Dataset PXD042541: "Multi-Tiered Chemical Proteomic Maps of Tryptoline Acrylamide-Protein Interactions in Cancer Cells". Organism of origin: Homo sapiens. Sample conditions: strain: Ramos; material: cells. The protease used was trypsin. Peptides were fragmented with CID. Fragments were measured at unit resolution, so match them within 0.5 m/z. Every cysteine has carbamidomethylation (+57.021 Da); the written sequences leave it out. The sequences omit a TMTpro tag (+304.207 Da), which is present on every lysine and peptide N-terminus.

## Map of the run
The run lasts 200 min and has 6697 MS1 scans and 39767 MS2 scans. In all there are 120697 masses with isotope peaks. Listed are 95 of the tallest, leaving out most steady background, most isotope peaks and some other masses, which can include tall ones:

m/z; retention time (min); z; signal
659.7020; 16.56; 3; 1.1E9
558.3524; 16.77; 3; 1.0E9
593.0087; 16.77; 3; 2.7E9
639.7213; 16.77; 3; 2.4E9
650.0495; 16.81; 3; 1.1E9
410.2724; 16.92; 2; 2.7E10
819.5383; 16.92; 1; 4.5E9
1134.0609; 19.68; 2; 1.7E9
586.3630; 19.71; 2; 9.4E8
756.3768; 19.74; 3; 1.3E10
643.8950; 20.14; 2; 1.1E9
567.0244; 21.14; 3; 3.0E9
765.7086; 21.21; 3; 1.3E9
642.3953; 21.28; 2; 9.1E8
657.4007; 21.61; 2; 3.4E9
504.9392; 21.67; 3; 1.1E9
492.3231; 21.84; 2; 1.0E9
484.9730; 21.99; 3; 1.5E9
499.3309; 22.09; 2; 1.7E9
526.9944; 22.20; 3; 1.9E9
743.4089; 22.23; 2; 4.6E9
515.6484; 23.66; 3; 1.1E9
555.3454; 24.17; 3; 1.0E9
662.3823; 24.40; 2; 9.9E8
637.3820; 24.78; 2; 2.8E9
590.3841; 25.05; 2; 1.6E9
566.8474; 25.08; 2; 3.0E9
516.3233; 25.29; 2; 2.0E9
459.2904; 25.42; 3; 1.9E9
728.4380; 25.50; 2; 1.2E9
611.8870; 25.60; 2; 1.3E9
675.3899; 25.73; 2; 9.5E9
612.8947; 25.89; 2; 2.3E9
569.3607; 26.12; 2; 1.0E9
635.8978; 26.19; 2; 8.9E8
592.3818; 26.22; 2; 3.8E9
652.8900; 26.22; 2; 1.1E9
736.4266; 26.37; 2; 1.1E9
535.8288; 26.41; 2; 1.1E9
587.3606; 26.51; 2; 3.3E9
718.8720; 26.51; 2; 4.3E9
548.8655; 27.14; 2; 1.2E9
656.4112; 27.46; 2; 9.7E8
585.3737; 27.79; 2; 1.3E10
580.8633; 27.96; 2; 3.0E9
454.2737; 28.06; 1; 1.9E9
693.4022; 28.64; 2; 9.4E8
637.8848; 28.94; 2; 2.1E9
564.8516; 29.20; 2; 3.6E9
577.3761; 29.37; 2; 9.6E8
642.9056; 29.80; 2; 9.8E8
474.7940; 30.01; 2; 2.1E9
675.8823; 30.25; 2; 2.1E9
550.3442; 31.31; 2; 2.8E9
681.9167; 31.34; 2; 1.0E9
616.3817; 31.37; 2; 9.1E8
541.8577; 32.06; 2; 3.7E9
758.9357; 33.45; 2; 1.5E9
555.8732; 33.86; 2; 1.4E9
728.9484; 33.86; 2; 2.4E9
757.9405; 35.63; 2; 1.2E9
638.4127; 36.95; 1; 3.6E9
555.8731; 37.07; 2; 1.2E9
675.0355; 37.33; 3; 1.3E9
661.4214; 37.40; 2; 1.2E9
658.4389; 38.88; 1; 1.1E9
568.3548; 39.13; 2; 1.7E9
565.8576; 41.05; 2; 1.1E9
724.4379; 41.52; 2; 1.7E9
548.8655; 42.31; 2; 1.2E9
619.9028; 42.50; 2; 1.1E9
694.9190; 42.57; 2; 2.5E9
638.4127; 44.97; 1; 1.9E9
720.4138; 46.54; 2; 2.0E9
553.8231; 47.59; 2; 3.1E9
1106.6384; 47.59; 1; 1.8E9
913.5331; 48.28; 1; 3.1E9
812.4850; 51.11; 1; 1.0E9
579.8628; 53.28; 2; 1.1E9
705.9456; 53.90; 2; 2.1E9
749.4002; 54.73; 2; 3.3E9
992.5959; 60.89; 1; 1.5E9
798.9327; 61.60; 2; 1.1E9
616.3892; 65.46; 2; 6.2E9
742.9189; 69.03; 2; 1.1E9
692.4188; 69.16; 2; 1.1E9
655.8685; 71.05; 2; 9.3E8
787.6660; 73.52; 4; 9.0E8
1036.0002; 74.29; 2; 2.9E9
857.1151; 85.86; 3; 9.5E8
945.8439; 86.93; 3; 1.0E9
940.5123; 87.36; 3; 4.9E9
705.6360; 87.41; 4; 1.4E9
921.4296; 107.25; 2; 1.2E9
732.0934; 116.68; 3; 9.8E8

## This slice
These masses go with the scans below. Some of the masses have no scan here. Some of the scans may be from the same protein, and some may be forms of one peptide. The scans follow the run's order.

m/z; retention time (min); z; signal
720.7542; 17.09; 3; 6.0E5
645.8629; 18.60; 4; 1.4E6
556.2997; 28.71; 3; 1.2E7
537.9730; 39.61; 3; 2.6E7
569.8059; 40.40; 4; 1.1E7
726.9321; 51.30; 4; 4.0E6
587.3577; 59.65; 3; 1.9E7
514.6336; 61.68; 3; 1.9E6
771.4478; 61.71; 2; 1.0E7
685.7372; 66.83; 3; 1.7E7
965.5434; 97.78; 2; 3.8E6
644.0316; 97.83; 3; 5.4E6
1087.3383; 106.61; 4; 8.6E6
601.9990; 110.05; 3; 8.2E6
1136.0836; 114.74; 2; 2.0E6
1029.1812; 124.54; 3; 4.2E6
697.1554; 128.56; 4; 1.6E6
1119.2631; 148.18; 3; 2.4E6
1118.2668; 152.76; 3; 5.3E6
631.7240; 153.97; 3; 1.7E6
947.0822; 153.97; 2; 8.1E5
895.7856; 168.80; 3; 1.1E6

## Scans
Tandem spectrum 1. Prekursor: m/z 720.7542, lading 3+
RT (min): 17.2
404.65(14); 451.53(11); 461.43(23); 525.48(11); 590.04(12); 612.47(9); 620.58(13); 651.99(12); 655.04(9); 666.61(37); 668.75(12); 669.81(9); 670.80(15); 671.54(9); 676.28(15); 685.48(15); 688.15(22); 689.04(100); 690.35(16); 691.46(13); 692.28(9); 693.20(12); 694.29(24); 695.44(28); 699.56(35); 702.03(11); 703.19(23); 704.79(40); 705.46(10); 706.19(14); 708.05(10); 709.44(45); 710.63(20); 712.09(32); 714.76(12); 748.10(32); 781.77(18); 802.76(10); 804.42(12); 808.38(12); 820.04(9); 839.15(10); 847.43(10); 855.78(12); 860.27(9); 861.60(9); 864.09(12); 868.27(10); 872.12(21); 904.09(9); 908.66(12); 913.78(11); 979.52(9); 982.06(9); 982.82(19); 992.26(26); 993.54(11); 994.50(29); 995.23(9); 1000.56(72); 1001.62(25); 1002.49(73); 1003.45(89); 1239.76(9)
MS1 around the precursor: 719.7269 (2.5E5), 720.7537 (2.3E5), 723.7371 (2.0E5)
Peptide: KAIQESNDTNK
Assignment confidence: 0.99
Fragment assignments: 666.61 y_3; 748.10 b_8^2; 982.82 y_6; 781.77 y_4; 620.58 y_8^2; 855.78 b_10^2; 590.04 b_5^2; 451.53 y_1; 1239.76 y_8

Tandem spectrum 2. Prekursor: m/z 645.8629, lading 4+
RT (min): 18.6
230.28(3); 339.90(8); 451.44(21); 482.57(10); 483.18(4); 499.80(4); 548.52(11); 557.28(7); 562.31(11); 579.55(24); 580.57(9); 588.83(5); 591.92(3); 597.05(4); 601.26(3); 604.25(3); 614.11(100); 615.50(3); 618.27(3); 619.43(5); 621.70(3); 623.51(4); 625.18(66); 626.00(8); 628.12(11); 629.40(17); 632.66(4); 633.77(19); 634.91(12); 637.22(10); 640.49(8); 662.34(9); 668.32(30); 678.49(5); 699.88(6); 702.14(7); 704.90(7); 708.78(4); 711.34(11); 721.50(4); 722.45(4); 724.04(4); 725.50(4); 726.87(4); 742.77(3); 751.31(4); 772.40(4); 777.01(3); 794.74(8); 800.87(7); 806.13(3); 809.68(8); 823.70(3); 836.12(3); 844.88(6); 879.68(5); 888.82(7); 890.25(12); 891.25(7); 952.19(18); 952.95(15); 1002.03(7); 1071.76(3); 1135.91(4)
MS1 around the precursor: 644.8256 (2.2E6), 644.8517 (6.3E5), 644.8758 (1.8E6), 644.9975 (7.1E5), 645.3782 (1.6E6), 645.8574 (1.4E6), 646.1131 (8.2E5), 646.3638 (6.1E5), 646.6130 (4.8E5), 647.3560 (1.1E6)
Peptide: QSLTQTPGREPSTSQVQK
Assignment confidence: 0.99
Fragment assignments: 579.55 y_2; 451.44 y_1; 633.77 b_3; 952.19 b_15^2; 482.57 b_6^2; 580.57 y_2 M+1; 809.68 y_12^2; 702.14 b_10^2; 678.49 y_3; 615.50 b_3-18

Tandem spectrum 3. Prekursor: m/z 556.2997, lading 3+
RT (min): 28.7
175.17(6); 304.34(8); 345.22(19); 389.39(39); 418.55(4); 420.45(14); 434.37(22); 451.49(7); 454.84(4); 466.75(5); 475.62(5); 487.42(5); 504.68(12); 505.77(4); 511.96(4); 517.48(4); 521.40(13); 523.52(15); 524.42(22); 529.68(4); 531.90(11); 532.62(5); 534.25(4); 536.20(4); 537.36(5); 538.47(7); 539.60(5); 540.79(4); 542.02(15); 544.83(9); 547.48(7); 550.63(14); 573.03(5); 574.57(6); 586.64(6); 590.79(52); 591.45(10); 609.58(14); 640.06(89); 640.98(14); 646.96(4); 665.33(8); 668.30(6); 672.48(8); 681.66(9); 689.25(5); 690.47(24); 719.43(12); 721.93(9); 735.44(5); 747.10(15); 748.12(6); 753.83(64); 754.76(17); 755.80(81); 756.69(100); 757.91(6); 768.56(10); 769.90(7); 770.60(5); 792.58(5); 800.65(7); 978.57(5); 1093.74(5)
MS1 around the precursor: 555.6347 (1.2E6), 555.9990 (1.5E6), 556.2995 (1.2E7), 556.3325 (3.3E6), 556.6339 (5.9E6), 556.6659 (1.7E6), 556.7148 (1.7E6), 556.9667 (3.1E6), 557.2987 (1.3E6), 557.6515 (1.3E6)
Peptide: IRDWGSGSDTLR
Assignment confidence: 0.95
Fragment assignments: 640.06 b_9^2; 389.39 y_3; 690.47 b_10^2; 345.22 b_3^2; 747.10 b_11^2; 550.63 parent-18^3; 591.45 y_5; 681.66 b_10-18^2; 672.48 b_3-17; 547.48 y_10^2; 574.57 b_2; 175.17 y_1; 978.57 y_9; 735.44 y_7; 792.58 y_8; 487.42 y_4-17; 1093.74 y_10; 418.55 b_1

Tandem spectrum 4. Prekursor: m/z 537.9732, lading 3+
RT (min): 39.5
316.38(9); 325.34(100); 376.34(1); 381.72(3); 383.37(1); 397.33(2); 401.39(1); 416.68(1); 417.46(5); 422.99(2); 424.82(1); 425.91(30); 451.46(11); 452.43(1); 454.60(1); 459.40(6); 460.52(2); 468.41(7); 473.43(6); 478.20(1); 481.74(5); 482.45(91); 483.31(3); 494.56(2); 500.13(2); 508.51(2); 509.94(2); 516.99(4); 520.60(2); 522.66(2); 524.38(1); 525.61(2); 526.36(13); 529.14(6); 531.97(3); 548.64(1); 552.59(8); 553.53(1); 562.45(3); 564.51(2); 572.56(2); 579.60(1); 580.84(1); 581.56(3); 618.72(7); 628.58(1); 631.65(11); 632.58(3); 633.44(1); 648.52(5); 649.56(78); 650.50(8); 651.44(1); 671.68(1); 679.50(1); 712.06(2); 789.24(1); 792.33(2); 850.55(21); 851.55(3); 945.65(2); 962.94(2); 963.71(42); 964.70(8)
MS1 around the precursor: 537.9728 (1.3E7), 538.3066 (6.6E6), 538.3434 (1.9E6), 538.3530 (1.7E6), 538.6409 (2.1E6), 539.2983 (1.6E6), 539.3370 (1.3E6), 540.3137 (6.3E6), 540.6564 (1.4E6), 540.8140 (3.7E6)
Peptide: GADMNGLPTK
Assignment confidence: 0.99
Fragment assignments: 325.34 y_3^2; 482.45 b_7^2; 649.56 y_3; 963.71 b_7; 425.91 b_6^2; 850.55 b_6; 451.46 y_1; 631.65 y_3-18; 964.70 b_7 M+1; 650.50 y_3 M+1; 552.59 y_2; 473.43 b_7-18^2; 851.55 b_6 M+1; 572.56 b_9-18^2; 452.43 y_1 M+1; 553.53 y_2 M+1

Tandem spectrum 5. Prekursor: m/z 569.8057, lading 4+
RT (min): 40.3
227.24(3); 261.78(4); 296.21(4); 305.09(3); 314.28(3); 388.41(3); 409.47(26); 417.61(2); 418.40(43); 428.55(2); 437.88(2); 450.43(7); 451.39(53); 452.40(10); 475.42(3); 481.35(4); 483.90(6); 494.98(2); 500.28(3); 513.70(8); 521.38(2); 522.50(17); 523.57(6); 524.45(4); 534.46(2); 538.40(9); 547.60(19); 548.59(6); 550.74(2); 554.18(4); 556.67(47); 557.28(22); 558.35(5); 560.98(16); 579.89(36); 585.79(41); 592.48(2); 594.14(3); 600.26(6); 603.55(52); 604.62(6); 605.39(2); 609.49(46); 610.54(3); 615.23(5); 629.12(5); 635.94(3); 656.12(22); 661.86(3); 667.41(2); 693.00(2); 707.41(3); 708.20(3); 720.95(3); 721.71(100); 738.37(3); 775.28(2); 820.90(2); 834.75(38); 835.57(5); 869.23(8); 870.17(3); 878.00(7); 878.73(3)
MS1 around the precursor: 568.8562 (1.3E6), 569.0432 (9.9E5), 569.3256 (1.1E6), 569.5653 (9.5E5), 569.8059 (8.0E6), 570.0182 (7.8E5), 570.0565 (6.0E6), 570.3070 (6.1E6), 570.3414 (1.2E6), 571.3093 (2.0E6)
Peptide: ELFQHVHDMPESAK
Assignment confidence: 0.99
Fragment assignments: 721.71 b_9^2; 451.39 y_1; 556.67 b_11^3; 609.49 y_3; 418.40 y_5^2; 585.79 b_12^3; 834.75 b_11^2; 656.12 b_8^2; 547.60 b_2; 522.50 y_2; 452.40 y_1 M+1; 513.70 b_10^3; 869.23 b_12-18^2; 548.59 b_2 M+1; 523.57 y_2 M+1; 610.54 y_3 M+1

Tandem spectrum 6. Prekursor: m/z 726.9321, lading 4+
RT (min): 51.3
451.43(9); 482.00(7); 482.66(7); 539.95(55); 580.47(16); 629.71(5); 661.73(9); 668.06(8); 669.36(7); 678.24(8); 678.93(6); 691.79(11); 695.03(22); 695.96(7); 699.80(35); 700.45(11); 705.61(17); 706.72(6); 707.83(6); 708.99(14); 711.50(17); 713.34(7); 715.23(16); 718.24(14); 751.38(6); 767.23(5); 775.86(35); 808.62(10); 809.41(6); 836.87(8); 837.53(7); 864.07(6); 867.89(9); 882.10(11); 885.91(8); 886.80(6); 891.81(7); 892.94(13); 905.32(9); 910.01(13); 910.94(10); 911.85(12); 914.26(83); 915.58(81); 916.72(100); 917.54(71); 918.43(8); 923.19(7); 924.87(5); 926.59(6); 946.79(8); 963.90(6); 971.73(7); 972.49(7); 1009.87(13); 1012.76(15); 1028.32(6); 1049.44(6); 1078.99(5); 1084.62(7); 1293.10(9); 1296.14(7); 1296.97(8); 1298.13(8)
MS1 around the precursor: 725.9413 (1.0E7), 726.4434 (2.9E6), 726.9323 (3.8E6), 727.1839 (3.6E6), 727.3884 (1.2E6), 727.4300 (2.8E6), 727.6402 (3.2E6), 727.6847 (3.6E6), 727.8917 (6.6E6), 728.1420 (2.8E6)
Peptide: KLLDGPSTEKDLDEK
Assignment confidence: 0.99
Fragment assignments: 914.26 y_11^2; 539.95 b_4^2; 699.80 b_11^3; 775.86 b_9^2; 580.47 y_2; 808.62 y_4; 661.73 b_10^3; 451.43 y_1; 946.79 b_3-17; 836.87 y_9^2; 885.91 y_10^2; 971.73 y_12^2; 482.66 b_3^2; 1084.62 y_14^2; 1028.32 y_13^2; 1049.44 b_11^2; 963.90 b_3; 1078.99 b_4

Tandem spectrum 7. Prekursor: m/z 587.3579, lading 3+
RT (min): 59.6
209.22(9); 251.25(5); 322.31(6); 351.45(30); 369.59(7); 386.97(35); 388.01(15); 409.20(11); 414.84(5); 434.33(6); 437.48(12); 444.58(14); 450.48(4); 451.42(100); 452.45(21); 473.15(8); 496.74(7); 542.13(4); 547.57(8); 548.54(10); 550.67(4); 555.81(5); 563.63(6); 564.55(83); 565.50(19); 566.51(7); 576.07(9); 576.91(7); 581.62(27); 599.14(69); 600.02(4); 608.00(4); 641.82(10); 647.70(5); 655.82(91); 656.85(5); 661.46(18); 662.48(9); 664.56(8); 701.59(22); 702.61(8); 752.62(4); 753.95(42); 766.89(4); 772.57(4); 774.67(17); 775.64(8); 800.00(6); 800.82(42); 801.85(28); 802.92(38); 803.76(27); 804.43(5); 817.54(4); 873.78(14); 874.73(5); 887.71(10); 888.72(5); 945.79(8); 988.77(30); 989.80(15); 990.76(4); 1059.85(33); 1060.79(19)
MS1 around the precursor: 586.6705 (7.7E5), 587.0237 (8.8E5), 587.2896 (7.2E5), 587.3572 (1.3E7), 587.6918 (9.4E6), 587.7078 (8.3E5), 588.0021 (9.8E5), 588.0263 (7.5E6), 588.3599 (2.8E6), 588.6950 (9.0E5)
Peptide: EINLVDAHLK
Assignment confidence: 0.99
Fragment assignments: 451.42 y_1; 655.82 b_9^2; 564.55 y_2; 599.14 b_8^2; 386.97 y_4^2; 1059.85 b_7; 351.45 y_3^2; 988.77 b_6; 581.62 parent-18^3; 701.59 y_3; 452.45 y_1 M+1; 1060.79 b_7 M+1; 565.50 y_2 M+1; 661.46 b_3; 774.67 b_4; 989.80 b_6 M+1; 444.58 y_5^2; 873.78 b_5; 437.48 b_5^2; 887.71 y_5; 662.48 b_3 M+1; 702.61 y_3 M+1; 775.64 b_4 M+1; 434.33 b_1; 888.72 y_5 M+1; 874.73 b_5 M+1; 772.57 y_4; 550.67 y_7^2

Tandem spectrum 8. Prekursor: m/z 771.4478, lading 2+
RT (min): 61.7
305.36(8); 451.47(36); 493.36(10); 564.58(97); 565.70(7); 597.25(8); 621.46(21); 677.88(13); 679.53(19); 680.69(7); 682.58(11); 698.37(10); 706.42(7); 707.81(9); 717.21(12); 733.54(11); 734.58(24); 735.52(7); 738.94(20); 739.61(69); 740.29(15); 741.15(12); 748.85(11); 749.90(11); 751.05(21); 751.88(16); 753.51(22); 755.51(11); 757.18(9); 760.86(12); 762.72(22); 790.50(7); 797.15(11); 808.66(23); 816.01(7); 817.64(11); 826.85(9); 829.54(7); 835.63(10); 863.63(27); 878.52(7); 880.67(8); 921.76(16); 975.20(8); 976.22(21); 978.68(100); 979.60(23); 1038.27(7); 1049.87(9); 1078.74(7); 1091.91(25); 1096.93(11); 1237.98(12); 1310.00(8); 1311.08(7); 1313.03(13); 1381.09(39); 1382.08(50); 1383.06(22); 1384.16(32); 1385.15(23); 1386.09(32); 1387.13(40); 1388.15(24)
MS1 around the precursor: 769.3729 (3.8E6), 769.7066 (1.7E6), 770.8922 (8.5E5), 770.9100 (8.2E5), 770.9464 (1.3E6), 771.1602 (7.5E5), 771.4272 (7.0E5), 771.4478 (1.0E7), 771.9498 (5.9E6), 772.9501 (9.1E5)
Peptide: GMQLEDLK
Assignment confidence: 0.99
Fragment assignments: 978.68 b_6; 564.58 y_2; 451.47 y_1; 863.63 b_5; 734.58 b_4; 979.60 b_6 M+1; 808.66 y_4; 762.72 parent-18^2; 621.46 b_3; 679.53 y_3; 921.76 y_5; 835.63 a_5; 493.36 b_2; 1049.87 y_6; 735.52 b_4 M+1; 680.69 y_3 M+1; 565.70 y_2 M+1; 790.50 y_4-18

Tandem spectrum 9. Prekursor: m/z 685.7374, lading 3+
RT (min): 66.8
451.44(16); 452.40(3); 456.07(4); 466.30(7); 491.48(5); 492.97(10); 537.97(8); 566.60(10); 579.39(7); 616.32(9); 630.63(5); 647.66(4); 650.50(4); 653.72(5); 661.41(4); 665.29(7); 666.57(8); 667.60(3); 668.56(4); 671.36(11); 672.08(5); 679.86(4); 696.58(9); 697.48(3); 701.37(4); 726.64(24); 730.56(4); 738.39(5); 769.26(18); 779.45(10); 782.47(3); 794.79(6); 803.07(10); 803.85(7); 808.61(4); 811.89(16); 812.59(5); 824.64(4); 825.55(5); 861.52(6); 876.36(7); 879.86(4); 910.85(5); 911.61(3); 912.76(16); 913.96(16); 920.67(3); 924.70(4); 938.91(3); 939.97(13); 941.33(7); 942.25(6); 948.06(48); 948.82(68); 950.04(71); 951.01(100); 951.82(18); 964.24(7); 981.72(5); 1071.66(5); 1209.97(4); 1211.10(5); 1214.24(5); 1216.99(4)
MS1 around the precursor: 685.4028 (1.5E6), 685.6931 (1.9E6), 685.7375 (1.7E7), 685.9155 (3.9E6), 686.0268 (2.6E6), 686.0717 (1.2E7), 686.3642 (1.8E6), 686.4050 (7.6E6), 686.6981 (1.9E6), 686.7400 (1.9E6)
Peptide: EFDEVFTKK
Assignment confidence: 0.90
Fragment assignments: 811.89 y_8^2; 451.44 y_1; 671.36 y_6-18^2; 803.07 b_8^2; 566.60 y_4^2; 492.97 y_3^2; 696.58 b_3; 616.32 y_5^2; 1071.66 b_6; 825.55 b_4; 697.48 b_3 M+1; 452.40 y_1 M+1

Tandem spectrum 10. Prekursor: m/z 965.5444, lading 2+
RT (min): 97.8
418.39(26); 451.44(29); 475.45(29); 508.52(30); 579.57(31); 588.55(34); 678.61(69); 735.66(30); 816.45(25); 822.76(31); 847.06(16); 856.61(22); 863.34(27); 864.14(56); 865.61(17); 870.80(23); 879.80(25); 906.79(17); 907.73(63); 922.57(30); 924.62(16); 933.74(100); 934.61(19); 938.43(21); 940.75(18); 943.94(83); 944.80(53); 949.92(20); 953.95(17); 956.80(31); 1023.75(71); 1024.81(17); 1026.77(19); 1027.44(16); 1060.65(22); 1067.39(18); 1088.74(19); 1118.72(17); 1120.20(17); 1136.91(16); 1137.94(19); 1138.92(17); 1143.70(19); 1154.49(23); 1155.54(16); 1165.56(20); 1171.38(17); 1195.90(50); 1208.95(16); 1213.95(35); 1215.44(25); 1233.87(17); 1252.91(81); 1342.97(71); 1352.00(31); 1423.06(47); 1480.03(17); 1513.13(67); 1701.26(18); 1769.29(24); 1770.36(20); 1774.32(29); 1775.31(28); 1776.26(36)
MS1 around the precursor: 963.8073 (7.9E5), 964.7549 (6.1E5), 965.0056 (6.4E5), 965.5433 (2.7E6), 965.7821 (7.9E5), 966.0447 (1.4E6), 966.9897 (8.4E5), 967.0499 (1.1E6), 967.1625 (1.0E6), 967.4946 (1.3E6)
Peptide: LGIFGDTEDVAGK
Assignment confidence: 0.99
Fragment assignments: 1252.91 b_9; 1342.97 y_10; 1023.75 y_7; 678.61 y_4; 1513.13 y_12; 907.73 b_6; 1195.90 y_9; 1423.06 b_11; 588.55 b_3; 579.57 y_3; 956.80 parent-18^2; 1352.00 b_10; 922.57 y_6; 735.66 b_4; 508.52 y_2; 451.44 y_1; 475.45 b_2; 418.39 b_1; 1137.94 b_8; 1024.81 y_7 M+1; 1480.03 b_12

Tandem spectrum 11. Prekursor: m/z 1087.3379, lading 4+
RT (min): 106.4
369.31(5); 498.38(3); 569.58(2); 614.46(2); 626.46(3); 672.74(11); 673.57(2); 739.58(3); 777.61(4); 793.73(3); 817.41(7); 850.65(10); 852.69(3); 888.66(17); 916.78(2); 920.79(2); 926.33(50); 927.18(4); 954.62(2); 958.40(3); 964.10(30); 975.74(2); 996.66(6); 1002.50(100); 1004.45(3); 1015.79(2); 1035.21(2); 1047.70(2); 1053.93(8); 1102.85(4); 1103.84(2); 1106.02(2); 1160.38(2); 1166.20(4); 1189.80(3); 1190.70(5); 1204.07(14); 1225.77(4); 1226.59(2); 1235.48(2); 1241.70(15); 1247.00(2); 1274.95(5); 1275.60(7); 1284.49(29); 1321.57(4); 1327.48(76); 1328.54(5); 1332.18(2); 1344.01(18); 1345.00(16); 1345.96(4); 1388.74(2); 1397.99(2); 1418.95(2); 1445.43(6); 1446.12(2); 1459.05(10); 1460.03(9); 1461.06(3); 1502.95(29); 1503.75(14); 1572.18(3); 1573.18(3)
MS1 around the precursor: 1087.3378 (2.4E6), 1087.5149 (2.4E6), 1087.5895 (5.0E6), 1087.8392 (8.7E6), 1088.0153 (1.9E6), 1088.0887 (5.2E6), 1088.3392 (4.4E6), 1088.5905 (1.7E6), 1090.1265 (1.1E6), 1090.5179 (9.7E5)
Peptide: KREDAITQQNTIQNEAVNLLDPGSSYLLQEPPR
Assignment confidence: 0.99
Fragment assignments: 926.33 b_19^3; 1344.01 y_12; 1345.00 y_12 M+1; 672.74 y_12^2; 1459.05 y_13; 1460.03 y_13 M+1; 1274.95 b_17^2; 1102.85 y_9; 739.58 y_6; 1004.45 b_12^2; 1572.18 y_14; 1573.18 y_14 M+1; 852.69 y_7; 626.46 y_5; 498.38 y_4; 569.58 b_4^2; 1015.79 y_8; 1332.18 b_18^2; 1103.84 y_9 M+1

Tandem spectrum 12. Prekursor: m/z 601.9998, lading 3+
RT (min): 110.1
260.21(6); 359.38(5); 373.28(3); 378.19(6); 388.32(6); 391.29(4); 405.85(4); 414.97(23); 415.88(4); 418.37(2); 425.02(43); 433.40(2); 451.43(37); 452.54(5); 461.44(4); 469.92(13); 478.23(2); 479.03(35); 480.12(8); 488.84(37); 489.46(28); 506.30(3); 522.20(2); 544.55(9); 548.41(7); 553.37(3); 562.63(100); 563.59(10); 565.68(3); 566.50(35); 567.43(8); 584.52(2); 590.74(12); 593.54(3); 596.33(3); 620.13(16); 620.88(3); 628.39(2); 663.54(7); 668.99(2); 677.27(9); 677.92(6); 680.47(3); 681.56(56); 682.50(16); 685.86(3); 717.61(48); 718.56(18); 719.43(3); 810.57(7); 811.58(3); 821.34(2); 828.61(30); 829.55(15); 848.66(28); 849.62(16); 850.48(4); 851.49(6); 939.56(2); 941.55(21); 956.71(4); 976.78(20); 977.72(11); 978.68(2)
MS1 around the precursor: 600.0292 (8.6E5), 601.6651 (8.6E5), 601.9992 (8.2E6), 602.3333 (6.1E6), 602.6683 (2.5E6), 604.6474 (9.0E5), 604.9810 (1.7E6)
Peptide: IADLMQFDDK
Assignment confidence: 0.99
Fragment assignments: 562.63 b_7^2; 681.56 y_3; 717.61 b_4; 425.02 b_5^2; 451.43 y_1; 488.84 b_6^2; 479.03 y_5^2; 566.50 y_2; 828.61 y_4; 489.46 b_2; 848.66 b_5; 414.97 y_4^2; 976.78 b_6; 718.56 b_4 M+1; 620.13 b_8^2; 849.62 b_5 M+1; 682.50 y_3 M+1; 829.55 y_4 M+1; 469.92 y_5-18^2; 977.72 b_6 M+1; 544.55 y_6^2; 567.43 y_2 M+1; 810.57 y_4-18; 663.54 y_3-18; 452.54 y_1 M+1; 461.44 a_2; 956.71 y_5; 418.37 b_1

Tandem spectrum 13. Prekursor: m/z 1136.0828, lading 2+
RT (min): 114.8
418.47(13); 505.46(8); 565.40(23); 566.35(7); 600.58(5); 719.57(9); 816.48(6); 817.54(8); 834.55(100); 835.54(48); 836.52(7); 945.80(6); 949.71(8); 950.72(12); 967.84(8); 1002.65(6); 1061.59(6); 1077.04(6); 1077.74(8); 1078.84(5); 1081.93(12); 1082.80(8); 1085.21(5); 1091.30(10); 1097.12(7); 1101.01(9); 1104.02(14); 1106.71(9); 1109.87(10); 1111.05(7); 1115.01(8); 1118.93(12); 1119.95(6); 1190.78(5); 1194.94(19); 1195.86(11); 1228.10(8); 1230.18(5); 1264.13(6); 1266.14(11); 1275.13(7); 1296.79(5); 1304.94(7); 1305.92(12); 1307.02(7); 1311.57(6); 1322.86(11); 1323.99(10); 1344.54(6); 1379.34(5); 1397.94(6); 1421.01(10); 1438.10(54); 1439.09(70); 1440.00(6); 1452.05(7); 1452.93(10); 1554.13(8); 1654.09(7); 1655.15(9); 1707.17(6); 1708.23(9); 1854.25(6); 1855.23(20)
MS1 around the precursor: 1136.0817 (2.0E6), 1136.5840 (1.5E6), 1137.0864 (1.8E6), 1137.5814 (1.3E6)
Peptide: ISLTTFNIQDGPDFQDR
Assignment confidence: 0.99
Fragment assignments: 834.55 y_7; 1438.10 b_10; 835.54 y_7 M+1; 565.40 y_4; 1194.94 b_8; 418.47 b_1 or y_3; 1305.92 b_9-17; 1081.93 b_7; 950.72 b_6-17; 1322.86 b_9; 1195.86 b_8 M+1; 1323.99 b_9 M+1; 1421.01 b_10-17; 719.57 b_4; 1655.15 y_14 M+1; 967.84 b_6; 1077.74 y_9; 505.46 b_2; 817.54 y_7-17; 1082.80 b_7 M+1; 1307.02 b_9-17 M+1; 1654.09 y_14; 566.35 y_4 M+1; 1854.25 b_14; 816.48 y_7-18; 1707.17 b_13; 1078.84 y_9 M+1; 600.58 b_3-18; 1190.78 y_10

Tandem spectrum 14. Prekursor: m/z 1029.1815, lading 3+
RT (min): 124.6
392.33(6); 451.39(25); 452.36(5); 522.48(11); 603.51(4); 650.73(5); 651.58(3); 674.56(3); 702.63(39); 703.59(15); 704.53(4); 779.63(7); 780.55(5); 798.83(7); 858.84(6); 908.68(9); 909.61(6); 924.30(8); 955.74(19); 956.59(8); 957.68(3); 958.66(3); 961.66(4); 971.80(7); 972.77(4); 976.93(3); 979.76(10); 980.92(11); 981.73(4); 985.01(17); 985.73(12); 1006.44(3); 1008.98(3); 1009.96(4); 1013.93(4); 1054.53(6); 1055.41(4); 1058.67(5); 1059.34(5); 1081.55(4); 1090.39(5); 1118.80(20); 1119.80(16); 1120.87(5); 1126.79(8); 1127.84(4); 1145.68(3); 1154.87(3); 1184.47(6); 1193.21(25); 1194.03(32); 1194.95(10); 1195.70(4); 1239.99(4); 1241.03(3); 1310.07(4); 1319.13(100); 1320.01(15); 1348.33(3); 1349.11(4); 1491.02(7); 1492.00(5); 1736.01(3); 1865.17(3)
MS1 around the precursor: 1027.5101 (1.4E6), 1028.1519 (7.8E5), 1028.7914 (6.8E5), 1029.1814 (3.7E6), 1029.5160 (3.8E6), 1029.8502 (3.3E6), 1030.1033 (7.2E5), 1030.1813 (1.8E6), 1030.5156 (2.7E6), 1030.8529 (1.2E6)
Peptide: SPNVPGDFPDCPAGMLFAEEQAK
Assignment confidence: 0.99
Fragment assignments: 702.63 b_4; 451.39 y_1; 1118.80 b_8; 1119.80 b_8 M+1; 703.59 b_4 M+1; 522.48 y_2; 980.92 b_16^2; 979.76 y_6; 908.68 y_5; 924.30 b_15^2; 1126.79 y_7; 779.63 y_4; 798.83 y_12^2; 909.61 y_5 M+1; 392.33 b_1; 650.73 y_3; 452.36 y_1 M+1; 780.55 y_4 M+1; 1239.99 y_8; 603.51 b_3; 1127.84 y_7 M+1; 961.66 y_6-18; 674.56 a_4; 1241.03 y_8 M+1; 651.58 y_3 M+1

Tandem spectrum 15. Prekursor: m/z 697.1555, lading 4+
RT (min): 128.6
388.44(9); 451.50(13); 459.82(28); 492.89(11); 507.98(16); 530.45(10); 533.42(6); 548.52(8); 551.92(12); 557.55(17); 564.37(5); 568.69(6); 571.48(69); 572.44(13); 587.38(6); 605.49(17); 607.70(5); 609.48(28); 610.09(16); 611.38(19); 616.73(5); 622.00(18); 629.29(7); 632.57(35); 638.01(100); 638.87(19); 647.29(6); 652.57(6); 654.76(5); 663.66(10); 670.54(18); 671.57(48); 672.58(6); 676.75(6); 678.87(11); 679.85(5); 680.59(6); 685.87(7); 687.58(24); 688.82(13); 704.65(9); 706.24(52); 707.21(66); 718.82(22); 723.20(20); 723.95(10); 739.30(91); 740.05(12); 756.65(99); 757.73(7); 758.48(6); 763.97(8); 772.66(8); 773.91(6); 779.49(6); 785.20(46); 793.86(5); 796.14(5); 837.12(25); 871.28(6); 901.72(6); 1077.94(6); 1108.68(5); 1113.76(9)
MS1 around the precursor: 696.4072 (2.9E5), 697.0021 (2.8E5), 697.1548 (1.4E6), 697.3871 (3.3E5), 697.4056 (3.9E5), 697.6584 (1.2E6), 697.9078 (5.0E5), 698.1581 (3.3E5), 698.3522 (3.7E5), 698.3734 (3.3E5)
Peptide: DIVPGDIVEVAVGDKVPADLR
Assignment confidence: 0.60
Not ruled out: DIVPGDIVEVAVGDKVPADIR 0.40
Fragment assignments, taking the likeliest candidate: 638.01 y_9^2; 756.65 b_12^2; 571.48 y_5; 707.21 b_11^2; 671.57 b_10^2; 785.20 b_13^2; 632.57 b_3; 609.48 y_8^2; 837.12 y_13^2; 687.58 y_10^2; 723.20 y_11^2; 670.54 y_6; 572.44 y_5 M+1; 551.92 y_7^2; 1113.76 b_8; 772.66 y_12^2; 901.72 b_6; 1077.94 y_18^2; 652.57 y_6-18; 533.42 b_2

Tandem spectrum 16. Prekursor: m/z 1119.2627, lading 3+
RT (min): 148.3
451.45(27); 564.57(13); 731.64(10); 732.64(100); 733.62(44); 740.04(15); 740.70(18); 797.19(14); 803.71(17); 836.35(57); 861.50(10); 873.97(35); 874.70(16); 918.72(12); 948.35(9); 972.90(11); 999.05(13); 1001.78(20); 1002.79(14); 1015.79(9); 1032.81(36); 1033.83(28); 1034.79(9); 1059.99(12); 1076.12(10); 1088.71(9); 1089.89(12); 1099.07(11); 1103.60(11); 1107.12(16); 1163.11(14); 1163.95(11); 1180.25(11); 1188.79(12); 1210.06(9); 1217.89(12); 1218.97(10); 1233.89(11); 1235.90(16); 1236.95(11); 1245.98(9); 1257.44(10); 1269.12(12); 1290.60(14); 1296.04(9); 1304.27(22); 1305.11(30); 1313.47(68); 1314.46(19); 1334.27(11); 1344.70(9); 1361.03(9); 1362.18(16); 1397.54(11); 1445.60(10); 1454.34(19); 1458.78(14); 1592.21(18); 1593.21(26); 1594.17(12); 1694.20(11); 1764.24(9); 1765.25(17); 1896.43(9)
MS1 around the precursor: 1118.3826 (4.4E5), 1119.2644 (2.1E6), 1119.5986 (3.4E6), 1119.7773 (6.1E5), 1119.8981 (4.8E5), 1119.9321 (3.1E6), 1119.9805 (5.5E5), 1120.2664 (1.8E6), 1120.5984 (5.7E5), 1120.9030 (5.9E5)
Peptide: IVENLQSFNEITAMTGDGVNDAPALK
Assignment confidence: 0.99
Fragment assignments: 732.64 y_4; 733.62 y_4 M+1; 1032.81 y_7; 1033.83 y_7 M+1; 451.45 y_1; 1001.78 b_6; 803.71 y_5; 1235.90 b_8; 797.19 y_13^2; 1002.79 b_6 M+1; 564.57 y_2; 1217.89 b_8-18; 918.72 y_6; 1188.79 y_9; 1236.95 b_8 M+1; 1218.97 b_8-18 M+1; 731.64 y_12^2; 948.35 b_14^2; 1361.03 y_11; 1015.79 y_7-17; 1088.71 b_7; 1764.24 b_13

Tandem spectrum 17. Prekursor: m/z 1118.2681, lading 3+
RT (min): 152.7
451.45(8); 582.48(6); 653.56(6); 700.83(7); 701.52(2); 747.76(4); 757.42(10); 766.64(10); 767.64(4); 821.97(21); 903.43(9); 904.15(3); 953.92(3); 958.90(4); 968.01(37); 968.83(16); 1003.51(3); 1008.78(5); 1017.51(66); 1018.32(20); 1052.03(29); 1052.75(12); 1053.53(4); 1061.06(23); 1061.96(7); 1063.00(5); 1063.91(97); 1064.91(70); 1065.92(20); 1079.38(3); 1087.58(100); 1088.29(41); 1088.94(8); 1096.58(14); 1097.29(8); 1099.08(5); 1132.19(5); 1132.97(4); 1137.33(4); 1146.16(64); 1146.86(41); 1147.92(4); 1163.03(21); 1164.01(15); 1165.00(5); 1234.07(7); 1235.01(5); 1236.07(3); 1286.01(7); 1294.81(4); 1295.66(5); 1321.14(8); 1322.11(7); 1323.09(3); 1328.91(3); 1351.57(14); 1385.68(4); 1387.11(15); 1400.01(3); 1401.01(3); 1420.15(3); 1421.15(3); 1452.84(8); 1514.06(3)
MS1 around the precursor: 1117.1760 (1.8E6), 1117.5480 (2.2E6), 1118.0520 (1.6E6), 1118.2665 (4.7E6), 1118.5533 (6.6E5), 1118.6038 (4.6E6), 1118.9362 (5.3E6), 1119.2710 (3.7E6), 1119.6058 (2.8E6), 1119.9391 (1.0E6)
Peptide: VDIDDHTDLAIEYEVSAVPTVLAMK
Assignment confidence: 0.99
Fragment assignments: 1063.91 y_7; 1064.91 y_7 M+1; 1163.03 y_8; 1164.01 y_8 M+1; 766.64 y_4; 903.43 b_13^2; 1321.14 y_10; 451.45 y_1; 1322.11 y_10 M+1; 1234.07 y_9; 653.56 y_3; 582.48 y_2; 1235.01 y_9 M+1; 767.64 y_4 M+1; 747.76 b_4; 1401.01 b_10 M+1; 1328.91 b_9; 1400.01 b_10; 1420.15 y_11

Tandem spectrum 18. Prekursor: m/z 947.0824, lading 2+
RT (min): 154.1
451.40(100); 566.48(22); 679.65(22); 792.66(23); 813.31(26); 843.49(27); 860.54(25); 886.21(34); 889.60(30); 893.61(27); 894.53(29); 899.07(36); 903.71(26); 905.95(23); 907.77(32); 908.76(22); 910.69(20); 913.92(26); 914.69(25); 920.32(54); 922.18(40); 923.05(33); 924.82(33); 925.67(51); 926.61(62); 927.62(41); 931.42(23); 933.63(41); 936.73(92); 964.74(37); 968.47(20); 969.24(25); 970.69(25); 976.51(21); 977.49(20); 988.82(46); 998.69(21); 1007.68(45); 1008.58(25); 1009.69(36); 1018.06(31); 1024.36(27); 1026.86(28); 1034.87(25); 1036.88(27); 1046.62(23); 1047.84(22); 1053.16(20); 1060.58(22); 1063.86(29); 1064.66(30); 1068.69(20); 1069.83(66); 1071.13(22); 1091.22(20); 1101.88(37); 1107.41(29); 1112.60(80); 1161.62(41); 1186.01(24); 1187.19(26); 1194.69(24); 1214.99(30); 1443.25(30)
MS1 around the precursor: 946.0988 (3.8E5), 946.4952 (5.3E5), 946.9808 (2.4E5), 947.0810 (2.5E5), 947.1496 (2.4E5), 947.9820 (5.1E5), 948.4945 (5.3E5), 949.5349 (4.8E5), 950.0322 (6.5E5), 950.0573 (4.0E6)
Peptide: NIEVVELLLDK
Assignment confidence: 0.90
Fragment assignments: 451.40 y_1; 988.82 b_6; 1101.88 b_7; 1214.99 b_8; 970.69 b_6-18; 1034.87 y_6; 905.95 y_5; 792.66 y_4; 679.65 y_3; 566.48 y_2

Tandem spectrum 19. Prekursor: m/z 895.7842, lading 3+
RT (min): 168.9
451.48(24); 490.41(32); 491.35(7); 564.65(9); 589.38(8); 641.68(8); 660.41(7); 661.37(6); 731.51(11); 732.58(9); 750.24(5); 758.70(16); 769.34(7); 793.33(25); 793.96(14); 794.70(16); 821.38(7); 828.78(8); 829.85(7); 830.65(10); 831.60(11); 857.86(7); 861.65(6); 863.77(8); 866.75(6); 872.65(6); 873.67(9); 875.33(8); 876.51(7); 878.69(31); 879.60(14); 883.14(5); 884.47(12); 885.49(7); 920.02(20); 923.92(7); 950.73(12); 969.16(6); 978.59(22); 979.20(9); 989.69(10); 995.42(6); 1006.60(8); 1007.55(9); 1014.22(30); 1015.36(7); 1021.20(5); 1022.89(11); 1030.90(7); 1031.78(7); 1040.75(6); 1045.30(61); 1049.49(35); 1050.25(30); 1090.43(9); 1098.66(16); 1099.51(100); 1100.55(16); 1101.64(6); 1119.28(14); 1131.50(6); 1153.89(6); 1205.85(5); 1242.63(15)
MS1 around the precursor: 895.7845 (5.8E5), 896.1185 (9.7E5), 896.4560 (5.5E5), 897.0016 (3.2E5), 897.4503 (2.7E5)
Peptide: SAAEMVLSDDNFASIVAAVEEGR
Assignment confidence: 0.90
Fragment assignments: 1049.49 b_18^2; 490.41 y_4; 793.33 b_12^2; 794.70 b_5; 1098.66 b_19^2; 831.60 y_16-18^2; 731.51 y_7; 830.65 y_8; 1006.60 b_7; 828.78 b_13^2; 589.38 y_5; 491.35 y_4 M+1; 660.41 y_6; 969.16 b_16-18^2

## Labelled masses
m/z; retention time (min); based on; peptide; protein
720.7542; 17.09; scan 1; KAIQESNDTNK; C18orf32
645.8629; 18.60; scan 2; QSLTQTPGREPSTSQVQK; ARHGAP19
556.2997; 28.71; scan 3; IRDWGSGSDTLR; ATP2A3
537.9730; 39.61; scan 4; GADMNGLPTK; C18orf32
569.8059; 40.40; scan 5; ELFQHVHDMPESAK; ARHGAP19
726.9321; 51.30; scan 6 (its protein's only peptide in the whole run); KLLDGPSTEKDLDEK; TCEA1 (rests on one peptide)
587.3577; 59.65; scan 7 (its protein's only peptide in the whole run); EINLVDAHLK; BTLA (rests on one peptide)
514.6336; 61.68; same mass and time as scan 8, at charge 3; GMQLEDLK; IKBKG
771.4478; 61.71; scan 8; GMQLEDLK; IKBKG
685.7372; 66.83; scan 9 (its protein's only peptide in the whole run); EFDEVFTKK; CCDC117 (rests on one peptide)
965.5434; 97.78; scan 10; LGIFGDTEDVAGK; ATP2A3
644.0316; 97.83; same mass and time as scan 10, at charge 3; LGIFGDTEDVAGK; ATP2A3
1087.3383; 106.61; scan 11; KREDAITQQNTIQNEAVNLLDPGSSYLLQEPPR; PAWR
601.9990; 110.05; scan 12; IADLMQFDDK; ARHGAP19
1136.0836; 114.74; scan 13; ISLTTFNIQDGPDFQDR; TXN2
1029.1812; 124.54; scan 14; SPNVPGDFPDCPAGMLFAEEQAK; POP1
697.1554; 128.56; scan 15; DIVPGDIVEVAVGDKVPADLR (I or L uncertain); ATP2A3 (or a close relative)
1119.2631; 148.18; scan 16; IVENLQSFNEITAMTGDGVNDAPALK; ATP2A3
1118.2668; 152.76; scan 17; VDIDDHTDLAIEYEVSAVPTVLAMK; TXN2
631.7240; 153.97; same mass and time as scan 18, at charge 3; NIEVVELLLDK; KIDINS220
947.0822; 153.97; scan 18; NIEVVELLLDK; KIDINS220
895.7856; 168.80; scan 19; SAAEMVLSDDNFASIVAAVEEGR; ATP2A3

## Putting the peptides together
- Scans 1 and 4: 2 peptides of UPF0729 protein C18orf32 (C18orf32, Q8TCD1). These scans cover residues 39-49 and 56-65 of its 76 residues.
- Scans 2, 5 and 12: 3 peptides of Rho GTPase-activating protein 19 (ARHGAP19, Q14CB8). These scans cover residues 203-212, 375-388 and 399-416 of its 494 residues.
- Scans 3, 10, 15, 16 and 19: 5 peptides of Sarcoplasmic/endoplasmic reticulum calcium ATPase 3 (ATP2A3, Q93084). These scans cover residues 144-164, 549-560, 639-651, 687-712 and 729-751 of its 999 residues. 1 of the peptides could also come from a close relative.
- Scans 13 and 17: 2 peptides of Thioredoxin, mitochondrial (TXN2, Q99757). These scans cover residues 57-73 and 116-140 of its 166 residues.